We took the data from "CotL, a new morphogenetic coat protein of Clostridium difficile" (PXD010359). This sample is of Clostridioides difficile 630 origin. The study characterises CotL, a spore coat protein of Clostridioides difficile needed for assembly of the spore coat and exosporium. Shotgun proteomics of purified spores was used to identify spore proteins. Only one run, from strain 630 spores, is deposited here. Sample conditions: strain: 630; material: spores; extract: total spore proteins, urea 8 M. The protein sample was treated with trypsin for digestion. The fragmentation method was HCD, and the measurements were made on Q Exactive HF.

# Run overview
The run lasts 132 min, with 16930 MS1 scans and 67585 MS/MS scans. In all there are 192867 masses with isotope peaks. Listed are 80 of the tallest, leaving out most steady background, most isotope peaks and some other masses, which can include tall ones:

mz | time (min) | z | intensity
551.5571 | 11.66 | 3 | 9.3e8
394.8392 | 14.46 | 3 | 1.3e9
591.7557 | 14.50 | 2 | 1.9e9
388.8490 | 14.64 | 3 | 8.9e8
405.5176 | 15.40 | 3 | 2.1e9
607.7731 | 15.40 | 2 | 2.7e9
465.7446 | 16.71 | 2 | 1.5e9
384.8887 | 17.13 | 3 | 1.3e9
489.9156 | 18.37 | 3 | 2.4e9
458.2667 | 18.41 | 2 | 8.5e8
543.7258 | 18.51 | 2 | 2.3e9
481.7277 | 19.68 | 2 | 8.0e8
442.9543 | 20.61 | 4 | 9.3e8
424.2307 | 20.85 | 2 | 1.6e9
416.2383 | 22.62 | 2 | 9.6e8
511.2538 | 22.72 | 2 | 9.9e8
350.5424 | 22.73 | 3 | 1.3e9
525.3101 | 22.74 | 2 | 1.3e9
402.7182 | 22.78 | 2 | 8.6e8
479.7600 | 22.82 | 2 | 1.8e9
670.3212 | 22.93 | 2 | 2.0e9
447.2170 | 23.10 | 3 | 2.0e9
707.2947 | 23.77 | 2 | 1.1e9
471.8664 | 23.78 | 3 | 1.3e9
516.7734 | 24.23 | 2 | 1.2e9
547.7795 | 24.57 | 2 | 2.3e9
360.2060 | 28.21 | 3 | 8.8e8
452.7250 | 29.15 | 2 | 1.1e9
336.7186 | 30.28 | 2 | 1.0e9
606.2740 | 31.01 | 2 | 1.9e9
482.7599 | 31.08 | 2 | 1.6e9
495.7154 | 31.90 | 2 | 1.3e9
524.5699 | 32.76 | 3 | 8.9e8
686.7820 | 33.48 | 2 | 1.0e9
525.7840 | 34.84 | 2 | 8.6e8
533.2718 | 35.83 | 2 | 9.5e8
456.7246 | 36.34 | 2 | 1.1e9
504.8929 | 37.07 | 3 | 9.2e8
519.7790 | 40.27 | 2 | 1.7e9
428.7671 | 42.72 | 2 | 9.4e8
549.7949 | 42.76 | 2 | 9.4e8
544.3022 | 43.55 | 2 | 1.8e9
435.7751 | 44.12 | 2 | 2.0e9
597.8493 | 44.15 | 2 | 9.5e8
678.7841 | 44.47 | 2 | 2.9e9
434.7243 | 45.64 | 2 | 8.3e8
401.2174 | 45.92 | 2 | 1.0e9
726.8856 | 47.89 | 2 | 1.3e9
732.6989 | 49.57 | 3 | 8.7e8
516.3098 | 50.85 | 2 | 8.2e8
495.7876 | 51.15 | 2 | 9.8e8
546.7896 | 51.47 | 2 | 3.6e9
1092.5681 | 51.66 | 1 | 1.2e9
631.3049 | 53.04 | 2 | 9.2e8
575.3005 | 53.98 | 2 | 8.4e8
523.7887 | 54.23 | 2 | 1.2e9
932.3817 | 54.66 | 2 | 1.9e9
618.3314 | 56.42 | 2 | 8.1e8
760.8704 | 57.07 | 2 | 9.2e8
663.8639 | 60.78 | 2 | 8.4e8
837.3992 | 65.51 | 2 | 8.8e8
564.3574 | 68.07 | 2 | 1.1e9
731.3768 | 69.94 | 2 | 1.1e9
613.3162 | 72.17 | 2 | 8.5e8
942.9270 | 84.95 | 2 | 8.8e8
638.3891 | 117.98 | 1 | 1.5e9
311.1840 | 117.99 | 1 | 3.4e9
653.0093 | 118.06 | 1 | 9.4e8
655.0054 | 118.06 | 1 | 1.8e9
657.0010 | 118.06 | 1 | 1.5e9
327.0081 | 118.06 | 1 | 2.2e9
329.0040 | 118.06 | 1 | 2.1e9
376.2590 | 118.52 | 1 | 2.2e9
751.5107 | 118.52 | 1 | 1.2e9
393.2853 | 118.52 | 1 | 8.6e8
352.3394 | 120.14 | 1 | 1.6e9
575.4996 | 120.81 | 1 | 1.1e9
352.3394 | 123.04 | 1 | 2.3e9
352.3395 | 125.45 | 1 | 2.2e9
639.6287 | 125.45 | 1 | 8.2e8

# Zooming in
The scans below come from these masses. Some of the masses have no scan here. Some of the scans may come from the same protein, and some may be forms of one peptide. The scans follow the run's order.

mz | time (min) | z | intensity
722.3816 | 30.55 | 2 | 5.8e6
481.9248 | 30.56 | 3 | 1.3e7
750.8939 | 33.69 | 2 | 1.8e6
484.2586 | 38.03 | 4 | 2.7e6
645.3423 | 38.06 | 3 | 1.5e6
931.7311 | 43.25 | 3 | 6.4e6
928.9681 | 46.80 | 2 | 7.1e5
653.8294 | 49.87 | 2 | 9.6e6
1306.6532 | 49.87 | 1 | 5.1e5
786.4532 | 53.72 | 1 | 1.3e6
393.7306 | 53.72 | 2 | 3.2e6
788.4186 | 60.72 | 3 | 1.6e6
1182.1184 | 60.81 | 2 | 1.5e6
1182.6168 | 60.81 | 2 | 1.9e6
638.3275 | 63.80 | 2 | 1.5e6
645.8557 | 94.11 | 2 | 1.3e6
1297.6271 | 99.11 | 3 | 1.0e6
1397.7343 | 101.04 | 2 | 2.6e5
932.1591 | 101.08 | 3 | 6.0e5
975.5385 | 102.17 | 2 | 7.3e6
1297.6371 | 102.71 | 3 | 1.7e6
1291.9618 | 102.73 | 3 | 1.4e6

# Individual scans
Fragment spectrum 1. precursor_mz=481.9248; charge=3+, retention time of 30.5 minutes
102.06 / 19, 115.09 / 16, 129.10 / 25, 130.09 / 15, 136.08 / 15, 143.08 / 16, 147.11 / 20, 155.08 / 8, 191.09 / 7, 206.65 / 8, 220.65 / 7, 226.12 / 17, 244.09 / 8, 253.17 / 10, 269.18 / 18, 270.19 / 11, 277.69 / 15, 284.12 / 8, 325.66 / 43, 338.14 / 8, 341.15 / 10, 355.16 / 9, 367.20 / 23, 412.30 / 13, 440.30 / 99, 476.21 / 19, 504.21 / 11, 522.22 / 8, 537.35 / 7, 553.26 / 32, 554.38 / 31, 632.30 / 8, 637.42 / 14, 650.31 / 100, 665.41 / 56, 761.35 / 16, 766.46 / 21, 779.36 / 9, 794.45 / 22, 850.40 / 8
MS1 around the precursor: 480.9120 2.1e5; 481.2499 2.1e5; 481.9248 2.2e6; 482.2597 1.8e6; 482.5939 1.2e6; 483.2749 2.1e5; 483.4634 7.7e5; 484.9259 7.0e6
Peak assignments: y1 +K (147.11) | y3 +GY (367.20) | y5 +GE (553.26) | y6 +P (650.31) | y6++ (325.66) | y7 +E (779.36) | b2 +IR (270.19) | b4 +VA (440.30) | b4++ (220.65) | b5 +P (537.35) | b5++ (269.18) | b6 +Q (665.41) | b7 +E (794.45) | y1-H2O (129.10) | y1-NH3 (130.09) | y6-H2O (632.30) | y7-H2O (761.35) | b2-NH3 (253.17) | a4 (412.30) | a6 (637.42) | a7 (766.46) | internal-PG (155.08) | internal-PQ (226.12) | internal-GEG (244.09) | internal-EPG (284.12) | internal-PGEG (341.15) | internal-PQE (355.16) | internal-PGEGY (504.21) | immonium E (102.06) | immonium Y (136.08)
ID: IRVAPQEPGEGYK (0.99)

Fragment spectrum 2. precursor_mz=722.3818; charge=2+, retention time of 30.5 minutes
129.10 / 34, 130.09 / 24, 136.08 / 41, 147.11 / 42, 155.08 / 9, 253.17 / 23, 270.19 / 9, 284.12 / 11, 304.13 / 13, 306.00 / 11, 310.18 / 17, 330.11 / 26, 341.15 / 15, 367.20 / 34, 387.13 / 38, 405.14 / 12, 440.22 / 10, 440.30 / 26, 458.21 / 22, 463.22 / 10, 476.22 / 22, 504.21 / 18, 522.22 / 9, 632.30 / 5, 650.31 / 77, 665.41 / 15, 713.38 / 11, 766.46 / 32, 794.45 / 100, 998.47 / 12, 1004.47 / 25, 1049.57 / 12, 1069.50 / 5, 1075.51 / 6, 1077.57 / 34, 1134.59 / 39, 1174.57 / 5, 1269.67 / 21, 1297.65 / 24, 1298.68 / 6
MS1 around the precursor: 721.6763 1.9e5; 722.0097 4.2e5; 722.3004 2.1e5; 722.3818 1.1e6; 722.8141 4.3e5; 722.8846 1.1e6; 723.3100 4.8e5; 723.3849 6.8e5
Same neutral mass as scan 1, in a different charge state and at about the same time. Shared peaks include that scan's b2, b4, b6, b7, y1, y3 and y6.
Peak assignments: y1 +K (147.11) | y2 +Y (310.18) | y3 +G (367.20) | y6 +PGE (650.31) | y9 +PQE (1004.47) | y10 +A (1075.51) | y11 +V (1174.57) | b2 +IR (270.19) | b4 +VA (440.30) | b6 +PQ (665.41) | b7 +E (794.45) | b10 +PGE (1077.57) | b11 +G (1134.59) | b12 +Y (1297.65) | y1-H2O (129.10) | y1-NH3 (130.09) | y6-H2O (632.30) | b2-NH3 (253.17) | a7 (766.46) | a10 (1049.57) | prec-H2O++ (713.38) | internal-PG (155.08) | internal-EPG (284.12) | internal-PGEG (341.15) | internal-PGEGY (504.21) | immonium Y (136.08)
ID: IRVAPQEPGEGYK (0.99)

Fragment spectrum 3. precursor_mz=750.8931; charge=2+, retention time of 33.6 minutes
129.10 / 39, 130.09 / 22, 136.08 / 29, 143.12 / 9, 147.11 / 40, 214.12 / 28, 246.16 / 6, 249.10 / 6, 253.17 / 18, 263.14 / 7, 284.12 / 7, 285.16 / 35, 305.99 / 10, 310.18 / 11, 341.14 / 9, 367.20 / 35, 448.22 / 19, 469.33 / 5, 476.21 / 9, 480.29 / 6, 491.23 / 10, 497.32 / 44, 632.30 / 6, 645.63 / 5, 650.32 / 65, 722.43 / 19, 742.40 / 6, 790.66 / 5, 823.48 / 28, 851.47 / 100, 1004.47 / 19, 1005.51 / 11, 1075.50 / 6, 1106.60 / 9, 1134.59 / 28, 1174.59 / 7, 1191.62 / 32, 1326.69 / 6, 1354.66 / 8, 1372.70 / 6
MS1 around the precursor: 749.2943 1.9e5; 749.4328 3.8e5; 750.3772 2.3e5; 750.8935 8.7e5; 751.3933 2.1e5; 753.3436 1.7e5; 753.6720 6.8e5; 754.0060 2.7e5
Peak assignments: y1 +K (147.11) | y2 +Y (310.18) | y3 +G (367.20) | y6 +PGE (650.32) | y9 +PQE (1004.47) | y10 +A (1075.50) | y11 +V (1174.59) | b4 (497.32) | b6 +PQ (722.43) | b7 +E (851.47) | b10 +PGE (1134.59) | b11 +G (1191.62) | b12 +Y (1354.66) | y1-H2O (129.10) | y1-NH3 (130.09) | y6-H2O (632.30) | b4-NH3 (480.29) | a1 (143.12) | a7 (823.48) | a10 (1106.60) | internal-EPG (284.12) | internal-PGEG (341.14) | immonium Y (136.08)
ID: [Carbamidomethyl]-IRVAPQEPGEGYK (0.45)

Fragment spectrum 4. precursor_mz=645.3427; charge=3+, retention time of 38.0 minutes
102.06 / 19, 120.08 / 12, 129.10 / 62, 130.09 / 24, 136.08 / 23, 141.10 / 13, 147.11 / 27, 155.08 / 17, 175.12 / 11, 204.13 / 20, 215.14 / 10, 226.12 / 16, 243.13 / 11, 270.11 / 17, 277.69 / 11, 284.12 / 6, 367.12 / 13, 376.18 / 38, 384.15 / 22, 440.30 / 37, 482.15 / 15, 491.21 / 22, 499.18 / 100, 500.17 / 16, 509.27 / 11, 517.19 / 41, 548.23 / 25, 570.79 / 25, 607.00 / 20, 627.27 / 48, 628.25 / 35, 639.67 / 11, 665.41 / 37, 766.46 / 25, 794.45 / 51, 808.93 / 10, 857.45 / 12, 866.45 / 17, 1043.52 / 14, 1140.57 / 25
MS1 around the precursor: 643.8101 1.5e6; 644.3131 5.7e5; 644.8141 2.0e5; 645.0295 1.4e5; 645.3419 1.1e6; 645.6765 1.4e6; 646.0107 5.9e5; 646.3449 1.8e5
Against scan 1, this peptide measures about 490.25 Da heavier. Shared peaks include scan 1's b4, b6, b7 and y1. Shifted by that mass, divided by the ion's charge: that scan's y3 to 857.45 (y7 here), y5 to 1043.52 (y9 here), y6 to 1140.57 (y10 here), y6++ to 570.79 (y10++ here).
Peak assignments: y1 +K (147.11) | y4 +FTN (509.27) | y7 +GYK (857.45) | y9 +GE (1043.52) | y10 +P (1140.57) | y10++ (570.79) | b4 (440.30) | b6 +PQ (665.41) | b7 +E (794.45) | y1-H2O (129.10) | y1-NH3 (130.09) | a7 (766.46) | prec-NH3+++ (639.67) | internal-EPG (284.12) | immonium E (102.06) | immonium F (120.08) | immonium Y (136.08)
ID: IRVAPQEPGEGYKFTNK (0.90)

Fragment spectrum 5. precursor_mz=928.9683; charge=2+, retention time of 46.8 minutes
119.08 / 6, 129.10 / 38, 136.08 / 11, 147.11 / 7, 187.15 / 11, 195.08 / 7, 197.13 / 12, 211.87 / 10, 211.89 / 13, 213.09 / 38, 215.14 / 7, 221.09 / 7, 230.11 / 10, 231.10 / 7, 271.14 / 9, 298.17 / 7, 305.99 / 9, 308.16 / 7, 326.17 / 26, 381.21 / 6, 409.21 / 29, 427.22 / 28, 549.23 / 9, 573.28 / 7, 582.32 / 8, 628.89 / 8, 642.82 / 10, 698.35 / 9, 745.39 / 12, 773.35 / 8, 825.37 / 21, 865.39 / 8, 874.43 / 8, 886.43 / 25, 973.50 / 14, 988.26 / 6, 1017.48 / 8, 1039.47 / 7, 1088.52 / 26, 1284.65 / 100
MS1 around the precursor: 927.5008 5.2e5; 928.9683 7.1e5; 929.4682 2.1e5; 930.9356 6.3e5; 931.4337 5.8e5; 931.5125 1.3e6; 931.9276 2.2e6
Peak assignments: y1 +K (147.11) | y4 +K[Carbamidomethyl]YS (582.32) | y5 +Y (745.39) | y6 +E (874.43) | y7 +V (973.50) | y8 +D (1088.52) | y10 +PV (1284.65) | y10++ (642.82) | b2 +ET (231.10) | b5 +ITQ (573.28) | y1-H2O (129.10) | y11-NH3++ (698.35) | b2-H2O (213.09) | b3-H2O (326.17) | b4-H2O (427.22) | internal-TI-CO (187.15) | internal-PV (197.13) | internal-TI (215.14) | internal-TQ (230.11) | immonium Y (136.08)
ID: ETITQPVDVEYK[Carbamidomethyl]YSK (0.70)

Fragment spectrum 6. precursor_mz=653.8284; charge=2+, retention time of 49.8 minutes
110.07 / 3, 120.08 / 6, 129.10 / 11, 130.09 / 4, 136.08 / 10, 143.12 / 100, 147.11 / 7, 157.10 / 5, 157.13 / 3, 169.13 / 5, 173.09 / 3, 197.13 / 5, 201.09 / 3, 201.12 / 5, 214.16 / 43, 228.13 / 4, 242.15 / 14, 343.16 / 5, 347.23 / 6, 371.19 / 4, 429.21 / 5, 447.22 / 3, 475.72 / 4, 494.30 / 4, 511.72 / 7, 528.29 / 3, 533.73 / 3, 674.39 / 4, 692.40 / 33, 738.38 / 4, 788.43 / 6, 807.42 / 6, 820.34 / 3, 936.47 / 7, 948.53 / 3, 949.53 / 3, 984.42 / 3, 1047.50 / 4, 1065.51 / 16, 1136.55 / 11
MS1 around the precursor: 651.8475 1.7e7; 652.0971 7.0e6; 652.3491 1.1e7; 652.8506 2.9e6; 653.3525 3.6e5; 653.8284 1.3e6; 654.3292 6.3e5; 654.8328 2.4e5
Peak assignments: y1 +K (147.11) | y3 +TV (347.23) | y4 +F (494.30) | y6 +PT (692.40) | y7 +D (807.42) | y8 +E (936.47) | y9 +E (1065.51) | y10 +A (1136.55) | b2 +[Carbamidomethyl]-LA (242.15) | b3 +E (371.19) | y1-H2O (129.10) | y1-NH3 (130.09) | y6-H2O (674.39) | y9-H2O (1047.50) | a1 (143.12) | a2 (214.16) | internal-AE-CO (173.09) | internal-AE (201.09) | internal-TV (201.12) | internal-PTFT (447.22) | immonium F (120.08)
ID: [Carbamidomethyl]-LAEEDPTFTVK (0.85)

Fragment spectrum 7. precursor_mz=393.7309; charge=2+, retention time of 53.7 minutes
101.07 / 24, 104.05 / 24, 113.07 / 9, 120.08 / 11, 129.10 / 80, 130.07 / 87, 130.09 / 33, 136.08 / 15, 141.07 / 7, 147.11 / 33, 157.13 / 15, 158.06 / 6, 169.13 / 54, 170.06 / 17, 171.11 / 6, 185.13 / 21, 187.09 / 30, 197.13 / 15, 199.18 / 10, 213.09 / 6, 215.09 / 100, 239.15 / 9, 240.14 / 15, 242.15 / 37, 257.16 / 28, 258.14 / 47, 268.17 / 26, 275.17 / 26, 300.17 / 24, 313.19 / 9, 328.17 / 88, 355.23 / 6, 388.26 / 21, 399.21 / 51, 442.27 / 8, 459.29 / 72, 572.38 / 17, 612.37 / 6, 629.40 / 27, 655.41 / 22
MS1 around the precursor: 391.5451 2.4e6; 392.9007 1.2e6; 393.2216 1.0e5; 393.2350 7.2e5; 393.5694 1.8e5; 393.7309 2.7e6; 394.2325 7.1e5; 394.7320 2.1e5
Peak assignments: y1 +K (147.11) | y2 +Q (275.17) | y3 +L (388.26) | y4 +A (459.29) | y5 +I (572.38) | y6 +G (629.40) | b1 +[Delta:H(2)C(2)]-M (158.06) | b2 +G (215.09) | b3 +I (328.17) | b4 +A (399.21) | y1-H2O (129.10) | y1-NH3 (130.09) | y2-H2O (257.16) | y2-NH3 (258.14) | y4-NH3 (442.27) | y6-NH3 (612.37) | a1 (130.07) | a2 (187.09) | a3 (300.17) | internal-IA-CO (157.13) | internal-GI (171.11) | internal-IA (185.13) | internal-LQ (242.15) | internal-ALQ (313.19) | internal-GIAL (355.23) | immonium Q (101.07) | immonium M (104.05)
ID: [Delta:H(2)C(2)]-MGIALQK (0.90)

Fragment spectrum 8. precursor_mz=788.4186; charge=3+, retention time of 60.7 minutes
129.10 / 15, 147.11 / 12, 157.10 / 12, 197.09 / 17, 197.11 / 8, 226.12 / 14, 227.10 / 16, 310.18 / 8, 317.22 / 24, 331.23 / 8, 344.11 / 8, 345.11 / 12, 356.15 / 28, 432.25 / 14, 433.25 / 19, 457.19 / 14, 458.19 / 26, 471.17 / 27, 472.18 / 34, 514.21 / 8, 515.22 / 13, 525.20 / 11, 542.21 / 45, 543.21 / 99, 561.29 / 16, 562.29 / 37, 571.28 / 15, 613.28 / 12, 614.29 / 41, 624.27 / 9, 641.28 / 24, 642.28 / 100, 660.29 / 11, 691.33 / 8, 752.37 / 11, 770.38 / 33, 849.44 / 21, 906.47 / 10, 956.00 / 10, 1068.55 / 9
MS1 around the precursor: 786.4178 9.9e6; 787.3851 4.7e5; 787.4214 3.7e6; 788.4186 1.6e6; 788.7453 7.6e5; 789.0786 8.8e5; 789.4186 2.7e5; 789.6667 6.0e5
Peak assignments: y1 +K (147.11) | y2 +Y (310.18) | y7 (849.44) | y15++ (906.47) | y16++ +V (956.00) | y18++ +PQ (1068.55) | b2 +VG (157.10) | a2 (129.10)
ID: VGAPQVAYRETITQPVDVEYK (0.90)

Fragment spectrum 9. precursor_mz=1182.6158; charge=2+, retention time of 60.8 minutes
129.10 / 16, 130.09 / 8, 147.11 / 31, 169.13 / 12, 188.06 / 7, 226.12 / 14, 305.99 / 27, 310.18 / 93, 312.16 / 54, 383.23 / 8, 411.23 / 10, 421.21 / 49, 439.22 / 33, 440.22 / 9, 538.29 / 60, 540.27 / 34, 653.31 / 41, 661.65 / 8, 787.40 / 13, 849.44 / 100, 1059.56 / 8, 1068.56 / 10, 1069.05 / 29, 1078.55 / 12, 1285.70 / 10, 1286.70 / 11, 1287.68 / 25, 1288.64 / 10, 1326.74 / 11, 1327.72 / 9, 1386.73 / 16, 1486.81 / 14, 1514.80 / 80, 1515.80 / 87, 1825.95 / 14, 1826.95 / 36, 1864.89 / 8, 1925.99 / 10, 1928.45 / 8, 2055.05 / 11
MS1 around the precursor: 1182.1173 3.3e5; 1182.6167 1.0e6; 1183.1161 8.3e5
Peak assignments: y1 +K (147.11) | y2 +Y (310.18) | y3 +E (439.22) | y4 +V (538.29) | y5 +D (653.31) | y7 +PV (849.44) | y9 +TQ (1078.55) | y18++ (1068.56) | b12 (1285.70) | b13 +T (1386.73) | b14 +Q (1514.80) | b17 +PVD (1825.95) | y1-NH3 (130.09) | y3-H2O (421.21) | y18-H2O++ (1059.56) | a2 (129.10) | a14 (1486.81) | internal-PQ (226.12) | internal-PVD (312.16) | internal-PVDV (411.23) | internal-QPVD (440.22) | internal-PVDVE (540.27) | b12 13C (1286.70) | b14 13C (1515.80) | b17 13C (1826.95)
ID: VGAPQVAYRETITQPVDVEYK isolated at M+1 (0.90)

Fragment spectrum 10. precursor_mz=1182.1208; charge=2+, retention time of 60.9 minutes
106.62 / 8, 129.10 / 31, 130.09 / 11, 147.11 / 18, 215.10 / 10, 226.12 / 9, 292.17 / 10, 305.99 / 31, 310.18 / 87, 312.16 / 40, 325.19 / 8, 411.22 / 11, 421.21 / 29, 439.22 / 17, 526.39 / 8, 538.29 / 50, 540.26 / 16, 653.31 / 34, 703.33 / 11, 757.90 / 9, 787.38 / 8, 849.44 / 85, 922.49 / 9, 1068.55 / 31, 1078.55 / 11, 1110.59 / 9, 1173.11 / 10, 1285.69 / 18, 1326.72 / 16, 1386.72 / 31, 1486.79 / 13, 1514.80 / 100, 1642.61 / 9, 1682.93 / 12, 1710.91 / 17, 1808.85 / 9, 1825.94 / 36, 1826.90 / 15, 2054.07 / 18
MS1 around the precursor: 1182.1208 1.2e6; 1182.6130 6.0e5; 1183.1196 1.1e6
Same neutral mass as scan 8, at another charge and at about the same time. The peaks in common include that scan's y1, y2, y7 and y18++.
Peak assignments: y1 +K (147.11) | y2 +Y (310.18) | y3 +E (439.22) | y4 +V (538.29) | y5 +D (653.31) | y7 +PV (849.44) | y9 +TQ (1078.55) | y18++ (1068.55) | b4 (325.19) | b12 (1285.69) | b13 +T (1386.72) | b14 +Q (1514.80) | b14++ (757.90) | b16 +PV (1710.91) | b17 +D (1825.94) | b19 +VE (2054.07) | y1-NH3 (130.09) | y2-H2O (292.17) | y3-H2O (421.21) | a2 (129.10) | a16 (1682.93) | prec-H2O++ (1173.11) | internal-VD (215.10) | internal-PQ (226.12) | internal-PVD (312.16) | internal-PVDV (411.22) | internal-PVDVE (540.26) | internal-PVDVEY (703.33)
ID: VGAPQVAYRETITQPVDVEYK (0.99)

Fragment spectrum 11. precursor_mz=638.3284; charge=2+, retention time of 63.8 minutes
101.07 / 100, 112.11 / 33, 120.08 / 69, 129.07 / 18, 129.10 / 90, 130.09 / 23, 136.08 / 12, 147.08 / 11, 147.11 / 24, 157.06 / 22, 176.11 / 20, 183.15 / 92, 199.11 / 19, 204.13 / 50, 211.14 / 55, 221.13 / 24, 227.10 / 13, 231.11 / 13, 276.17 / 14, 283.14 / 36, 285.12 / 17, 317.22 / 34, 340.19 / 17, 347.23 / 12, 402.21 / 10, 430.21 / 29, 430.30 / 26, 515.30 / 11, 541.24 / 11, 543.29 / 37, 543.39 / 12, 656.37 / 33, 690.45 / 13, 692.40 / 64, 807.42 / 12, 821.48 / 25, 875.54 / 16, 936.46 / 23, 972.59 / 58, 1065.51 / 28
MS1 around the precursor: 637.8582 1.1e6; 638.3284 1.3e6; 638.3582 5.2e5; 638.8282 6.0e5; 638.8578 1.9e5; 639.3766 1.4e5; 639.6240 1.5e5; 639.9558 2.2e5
Against scan 6, this peptide measures about 31.00 Da lighter. Recurring here: that scan's y1, y3, y6, y7, y8 and y9. Moved by the same mass: scan 6's b2 to 211.14, b3 to 340.19.
Peak assignments: y1 +K (147.11) | y3 +TV (347.23) | y6 +PTF (692.40) | y7 +D (807.42) | y8 +E (936.46) | y9 +E (1065.51) | b2 +[Delta:H(2)C(2)]-LA (211.14) | b3 +E (340.19) | y1-H2O (129.10) | y1-NH3 (130.09) | a1 (112.11) | a2 (183.15) | immonium F (120.08)
ID: [Delta:H(2)C(2)]-LAEEDPTFTVK (0.85)

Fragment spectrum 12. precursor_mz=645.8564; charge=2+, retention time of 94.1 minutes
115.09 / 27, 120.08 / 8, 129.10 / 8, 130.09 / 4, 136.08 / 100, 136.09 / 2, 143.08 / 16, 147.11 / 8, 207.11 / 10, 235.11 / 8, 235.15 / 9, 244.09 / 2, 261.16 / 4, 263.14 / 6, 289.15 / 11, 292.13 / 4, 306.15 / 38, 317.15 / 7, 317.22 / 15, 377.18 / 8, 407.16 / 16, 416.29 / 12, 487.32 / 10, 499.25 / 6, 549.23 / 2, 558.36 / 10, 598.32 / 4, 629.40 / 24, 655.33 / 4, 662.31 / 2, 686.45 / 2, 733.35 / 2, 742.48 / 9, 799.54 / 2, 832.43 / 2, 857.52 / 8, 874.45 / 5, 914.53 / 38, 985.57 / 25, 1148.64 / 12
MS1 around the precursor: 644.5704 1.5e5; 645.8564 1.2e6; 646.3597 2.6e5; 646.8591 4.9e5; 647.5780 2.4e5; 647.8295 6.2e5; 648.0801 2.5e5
Peak assignments: y1 +K (147.11) | y3 +GL (317.22) | y4 +V (416.29) | y5 +A (487.32) | y6 +A (558.36) | y7 +A (629.40) | y8 +I (742.48) | y9 +D (857.52) | y10 +G (914.53) | y11 +A (985.57) | y12 +Y (1148.64) | b1 +[Carbamyl]-V (143.08) | b2 +Y (306.15) | b3 +A (377.18) | b5 +GD (549.23) | b6 +I (662.31) | b7 +A (733.35) | y1-H2O (129.10) | y1-NH3 (130.09) | a1 (115.09) | internal-YA-CO (207.11) | internal-YA (235.11) | internal-AGD (244.09) | internal-YAG (292.13) | internal-YAGD (407.16) | immonium Y (136.08)
ID: [Carbamyl]-VYAGDIAAAVGLK (0.85)

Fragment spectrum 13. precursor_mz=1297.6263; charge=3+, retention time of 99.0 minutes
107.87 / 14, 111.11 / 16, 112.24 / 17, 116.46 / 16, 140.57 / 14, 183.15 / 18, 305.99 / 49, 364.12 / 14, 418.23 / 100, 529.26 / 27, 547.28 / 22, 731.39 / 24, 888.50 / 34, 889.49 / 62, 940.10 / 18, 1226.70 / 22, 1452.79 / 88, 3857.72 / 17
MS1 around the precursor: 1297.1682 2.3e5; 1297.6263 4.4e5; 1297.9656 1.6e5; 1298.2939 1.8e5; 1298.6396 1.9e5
Peak assignments: y4 (418.23) | y5 +E (547.28) | y7 +AI (731.39) | y12 (1226.70) | y14 +PE (1452.79) | y5-H2O (529.26) | internal-ESM[Oxidation] (364.12)
ID: DTTTGDTLC[Carbamidomethyl]DPANPIILESM[Oxidation]EFPEPVISVAIEPSSK isolated at M+1 (0.55)

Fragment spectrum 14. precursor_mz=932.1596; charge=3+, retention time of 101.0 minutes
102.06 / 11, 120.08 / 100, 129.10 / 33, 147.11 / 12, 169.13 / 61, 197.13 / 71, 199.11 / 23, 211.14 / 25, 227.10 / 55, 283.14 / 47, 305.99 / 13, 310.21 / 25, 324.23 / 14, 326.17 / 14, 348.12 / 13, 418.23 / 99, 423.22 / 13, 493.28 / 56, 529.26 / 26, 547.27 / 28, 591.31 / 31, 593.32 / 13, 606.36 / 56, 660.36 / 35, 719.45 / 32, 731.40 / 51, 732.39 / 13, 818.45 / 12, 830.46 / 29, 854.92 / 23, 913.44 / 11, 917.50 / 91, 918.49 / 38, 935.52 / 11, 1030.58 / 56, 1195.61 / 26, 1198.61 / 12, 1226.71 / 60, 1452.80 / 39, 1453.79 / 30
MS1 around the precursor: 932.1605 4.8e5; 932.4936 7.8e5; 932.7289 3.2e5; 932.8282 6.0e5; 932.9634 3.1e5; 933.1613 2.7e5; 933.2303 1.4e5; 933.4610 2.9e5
Peak assignments: y1 +K (147.11) | y4 +PSS (418.23) | y5 +E (547.27) | y6 +I (660.36) | y7 +A (731.40) | y8 +V (830.46) | y9 +S (917.50) | y10 +I (1030.58) | y12 +PV (1226.71) | y14 +PE (1452.80) | b3 +PAN (283.14) | b5 +PI (493.28) | b6 +I (606.36) | b7 +L (719.45) | b9 +ES (935.52) | b11 +ME (1195.61) | y1-H2O (129.10) | y5-H2O (529.26) | b9-NH3 (918.49) | internal-PV-CO (169.13) | internal-PV (197.13) | internal-PE-CO (199.11) | internal-PI (211.14) | internal-PE (227.10) | internal-PVI (310.21) | internal-PII (324.23) | internal-EPV (326.17) | internal-ESM (348.12) | internal-PEPV (423.22) | immonium E (102.06) | immonium F (120.08)
ID: PANPIILESMEFPEPVISVAIEPSSK (0.99)

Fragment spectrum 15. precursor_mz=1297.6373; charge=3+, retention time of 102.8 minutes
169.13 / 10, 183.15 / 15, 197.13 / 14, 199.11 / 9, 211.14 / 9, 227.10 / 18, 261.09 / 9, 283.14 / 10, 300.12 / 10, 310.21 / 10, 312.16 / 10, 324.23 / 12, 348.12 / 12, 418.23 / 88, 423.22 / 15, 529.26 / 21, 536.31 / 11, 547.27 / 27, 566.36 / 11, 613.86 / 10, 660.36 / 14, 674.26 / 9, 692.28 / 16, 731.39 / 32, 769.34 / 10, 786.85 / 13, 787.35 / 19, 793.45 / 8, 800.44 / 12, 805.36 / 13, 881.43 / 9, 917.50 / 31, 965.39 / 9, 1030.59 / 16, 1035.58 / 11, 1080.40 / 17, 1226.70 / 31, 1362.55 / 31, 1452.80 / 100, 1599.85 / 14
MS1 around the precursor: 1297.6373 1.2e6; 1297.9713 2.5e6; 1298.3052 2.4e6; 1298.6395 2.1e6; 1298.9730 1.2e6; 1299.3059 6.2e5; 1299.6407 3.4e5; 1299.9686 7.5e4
Peak assignments: y4 (418.23) | y5 +E (547.27) | y6 +I (660.36) | y7 +A (731.39) | y9 +SV (917.50) | y10 +I (1030.59) | y12 +PV (1226.70) | y12++ (613.86) | y14 +PE (1452.80) | y15 +F (1599.85) | y15++ (800.44) | b7 (692.28) | b8 +L (805.36) | b9 +C[Carbamidomethyl] (965.39) | b10 +D (1080.40) | b13 +PAN (1362.55) | y5-H2O (529.26) | b3-H2O (300.12) | b7-H2O (674.26) | b8-H2O (787.35) | internal-PV-CO (169.13) | internal-PI-CO (183.15) | internal-PV (197.13) | internal-PE-CO (199.11) | internal-PI (211.14) | internal-PE (227.10) | internal-PAN (283.14) | internal-PVI (310.21) | internal-PII (324.23) | internal-PEPV (423.22) | internal-PEPVI (536.31) | internal-PIILE (566.36)
ID: DTTTGDTLC[Carbamidomethyl]DPANPIILESM[Oxidation]EFPEPVISVAIEPSSK isolated at M+1 (0.90)

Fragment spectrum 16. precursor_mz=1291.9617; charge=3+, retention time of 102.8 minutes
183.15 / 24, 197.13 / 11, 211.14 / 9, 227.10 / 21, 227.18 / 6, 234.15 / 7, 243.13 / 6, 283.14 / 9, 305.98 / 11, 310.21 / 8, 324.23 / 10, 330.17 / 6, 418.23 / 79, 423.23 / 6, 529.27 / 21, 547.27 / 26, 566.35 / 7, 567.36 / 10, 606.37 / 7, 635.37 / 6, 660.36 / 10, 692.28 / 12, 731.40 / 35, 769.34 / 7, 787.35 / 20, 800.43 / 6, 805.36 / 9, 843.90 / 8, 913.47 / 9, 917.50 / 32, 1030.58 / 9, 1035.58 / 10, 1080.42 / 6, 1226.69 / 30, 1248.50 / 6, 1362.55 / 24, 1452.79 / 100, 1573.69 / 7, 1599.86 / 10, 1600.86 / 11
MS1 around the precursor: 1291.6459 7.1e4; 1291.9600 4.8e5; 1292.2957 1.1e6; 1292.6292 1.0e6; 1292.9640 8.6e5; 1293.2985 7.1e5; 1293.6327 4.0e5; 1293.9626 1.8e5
Against scan 14, this peptide measures about 1079.41 Da heavier. Recurring here: scan 14's y4, y5, y6, y7, y9, y10, y12 and y14. Moved by the same mass: scan 14's b3 to 1362.55 (b13 here).
Peak assignments: y2 +SK (234.15) | y4 +PS (418.23) | y5 +E (547.27) | y6 +I (660.36) | y7 +A (731.40) | y9 +SV (917.50) | y10 +I (1030.58) | y12 +PV (1226.69) | y14 +PE (1452.79) | y15 +F (1599.86) | y15++ (800.43) | b7 (692.28) | b8 +L (805.36) | b10 +C[Carbamidomethyl]D (1080.42) | b12 +PA (1248.50) | b13 +N (1362.55) | y5-H2O (529.27) | b8-H2O (787.35) | internal-PI-CO (183.15) | internal-PV (197.13) | internal-PI (211.14) | internal-PE (227.10) | internal-II (227.18) | internal-LE (243.13) | internal-PAN (283.14) | internal-PVI (310.21) | internal-PII (324.23) | internal-DTL (330.17) | internal-PEPV (423.23) | internal-PIILE (566.35) | internal-PANPII (606.37) | y15 13C (1600.86)
ID: DTTTGDTLC[Carbamidomethyl]DPANPIILESMEFPEPVISVAIEPSSK (0.90)

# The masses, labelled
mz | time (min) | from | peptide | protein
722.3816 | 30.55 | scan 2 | IRVAPQEPGEGYK | fusA
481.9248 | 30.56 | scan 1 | IRVAPQEPGEGYK | fusA
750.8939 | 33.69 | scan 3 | [Carbamidomethyl]-IRVAPQEPGEGYK (only a guess) | fusA, if the peptide is right
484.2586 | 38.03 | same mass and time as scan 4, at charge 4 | IRVAPQEPGEGYKFTNK | fusA
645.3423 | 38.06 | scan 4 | IRVAPQEPGEGYKFTNK | fusA
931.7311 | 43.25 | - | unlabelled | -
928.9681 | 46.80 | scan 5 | ETITQPVDVEYK[Carbamidomethyl]YSK (uncertain) | fusA, if the peptide is right
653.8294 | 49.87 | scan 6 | [Carbamidomethyl]-LAEEDPTFTVK | fusA
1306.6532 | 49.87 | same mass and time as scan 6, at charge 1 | [Carbamidomethyl]-LAEEDPTFTVK | fusA
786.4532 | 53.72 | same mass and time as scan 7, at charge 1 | [Delta:H(2)C(2)]-MGIALQK | fusA
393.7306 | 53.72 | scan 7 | [Delta:H(2)C(2)]-MGIALQK | fusA
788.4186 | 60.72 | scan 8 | VGAPQVAYRETITQPVDVEYK | fusA
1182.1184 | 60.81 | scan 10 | VGAPQVAYRETITQPVDVEYK | fusA
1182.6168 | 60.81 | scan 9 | VGAPQVAYRETITQPVDVEYK isolated at M+1 | fusA
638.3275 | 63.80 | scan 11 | [Delta:H(2)C(2)]-LAEEDPTFTVK | fusA
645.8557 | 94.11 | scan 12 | [Carbamyl]-VYAGDIAAAVGLK | fusA
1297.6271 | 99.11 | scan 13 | DTTTGDTLC[Carbamidomethyl]DPANPIILESM[Oxidation]EFPEPVISVAIEPSSK isolated at M+1 (uncertain) | fusA, if the peptide is right
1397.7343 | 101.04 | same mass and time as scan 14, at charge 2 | PANPIILESMEFPEPVISVAIEPSSK | fusA
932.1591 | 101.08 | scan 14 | PANPIILESMEFPEPVISVAIEPSSK | fusA
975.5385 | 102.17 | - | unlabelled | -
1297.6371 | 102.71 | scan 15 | DTTTGDTLC[Carbamidomethyl]DPANPIILESM[Oxidation]EFPEPVISVAIEPSSK isolated at M+1 | fusA
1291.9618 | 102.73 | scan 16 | DTTTGDTLC[Carbamidomethyl]DPANPIILESMEFPEPVISVAIEPSSK | fusA

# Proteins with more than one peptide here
- Scans 1, 2, 4, 6, 7, 8, 9, 10, 11, 12, 14, 15 and 16: 8 peptides of Elongation factor G (fusA, Q18CF4). These scans cover residues 367-415, 421-438, 473-493 and 509-525 of its 688 residues. Scans 3, 5 and 13 may belong here too.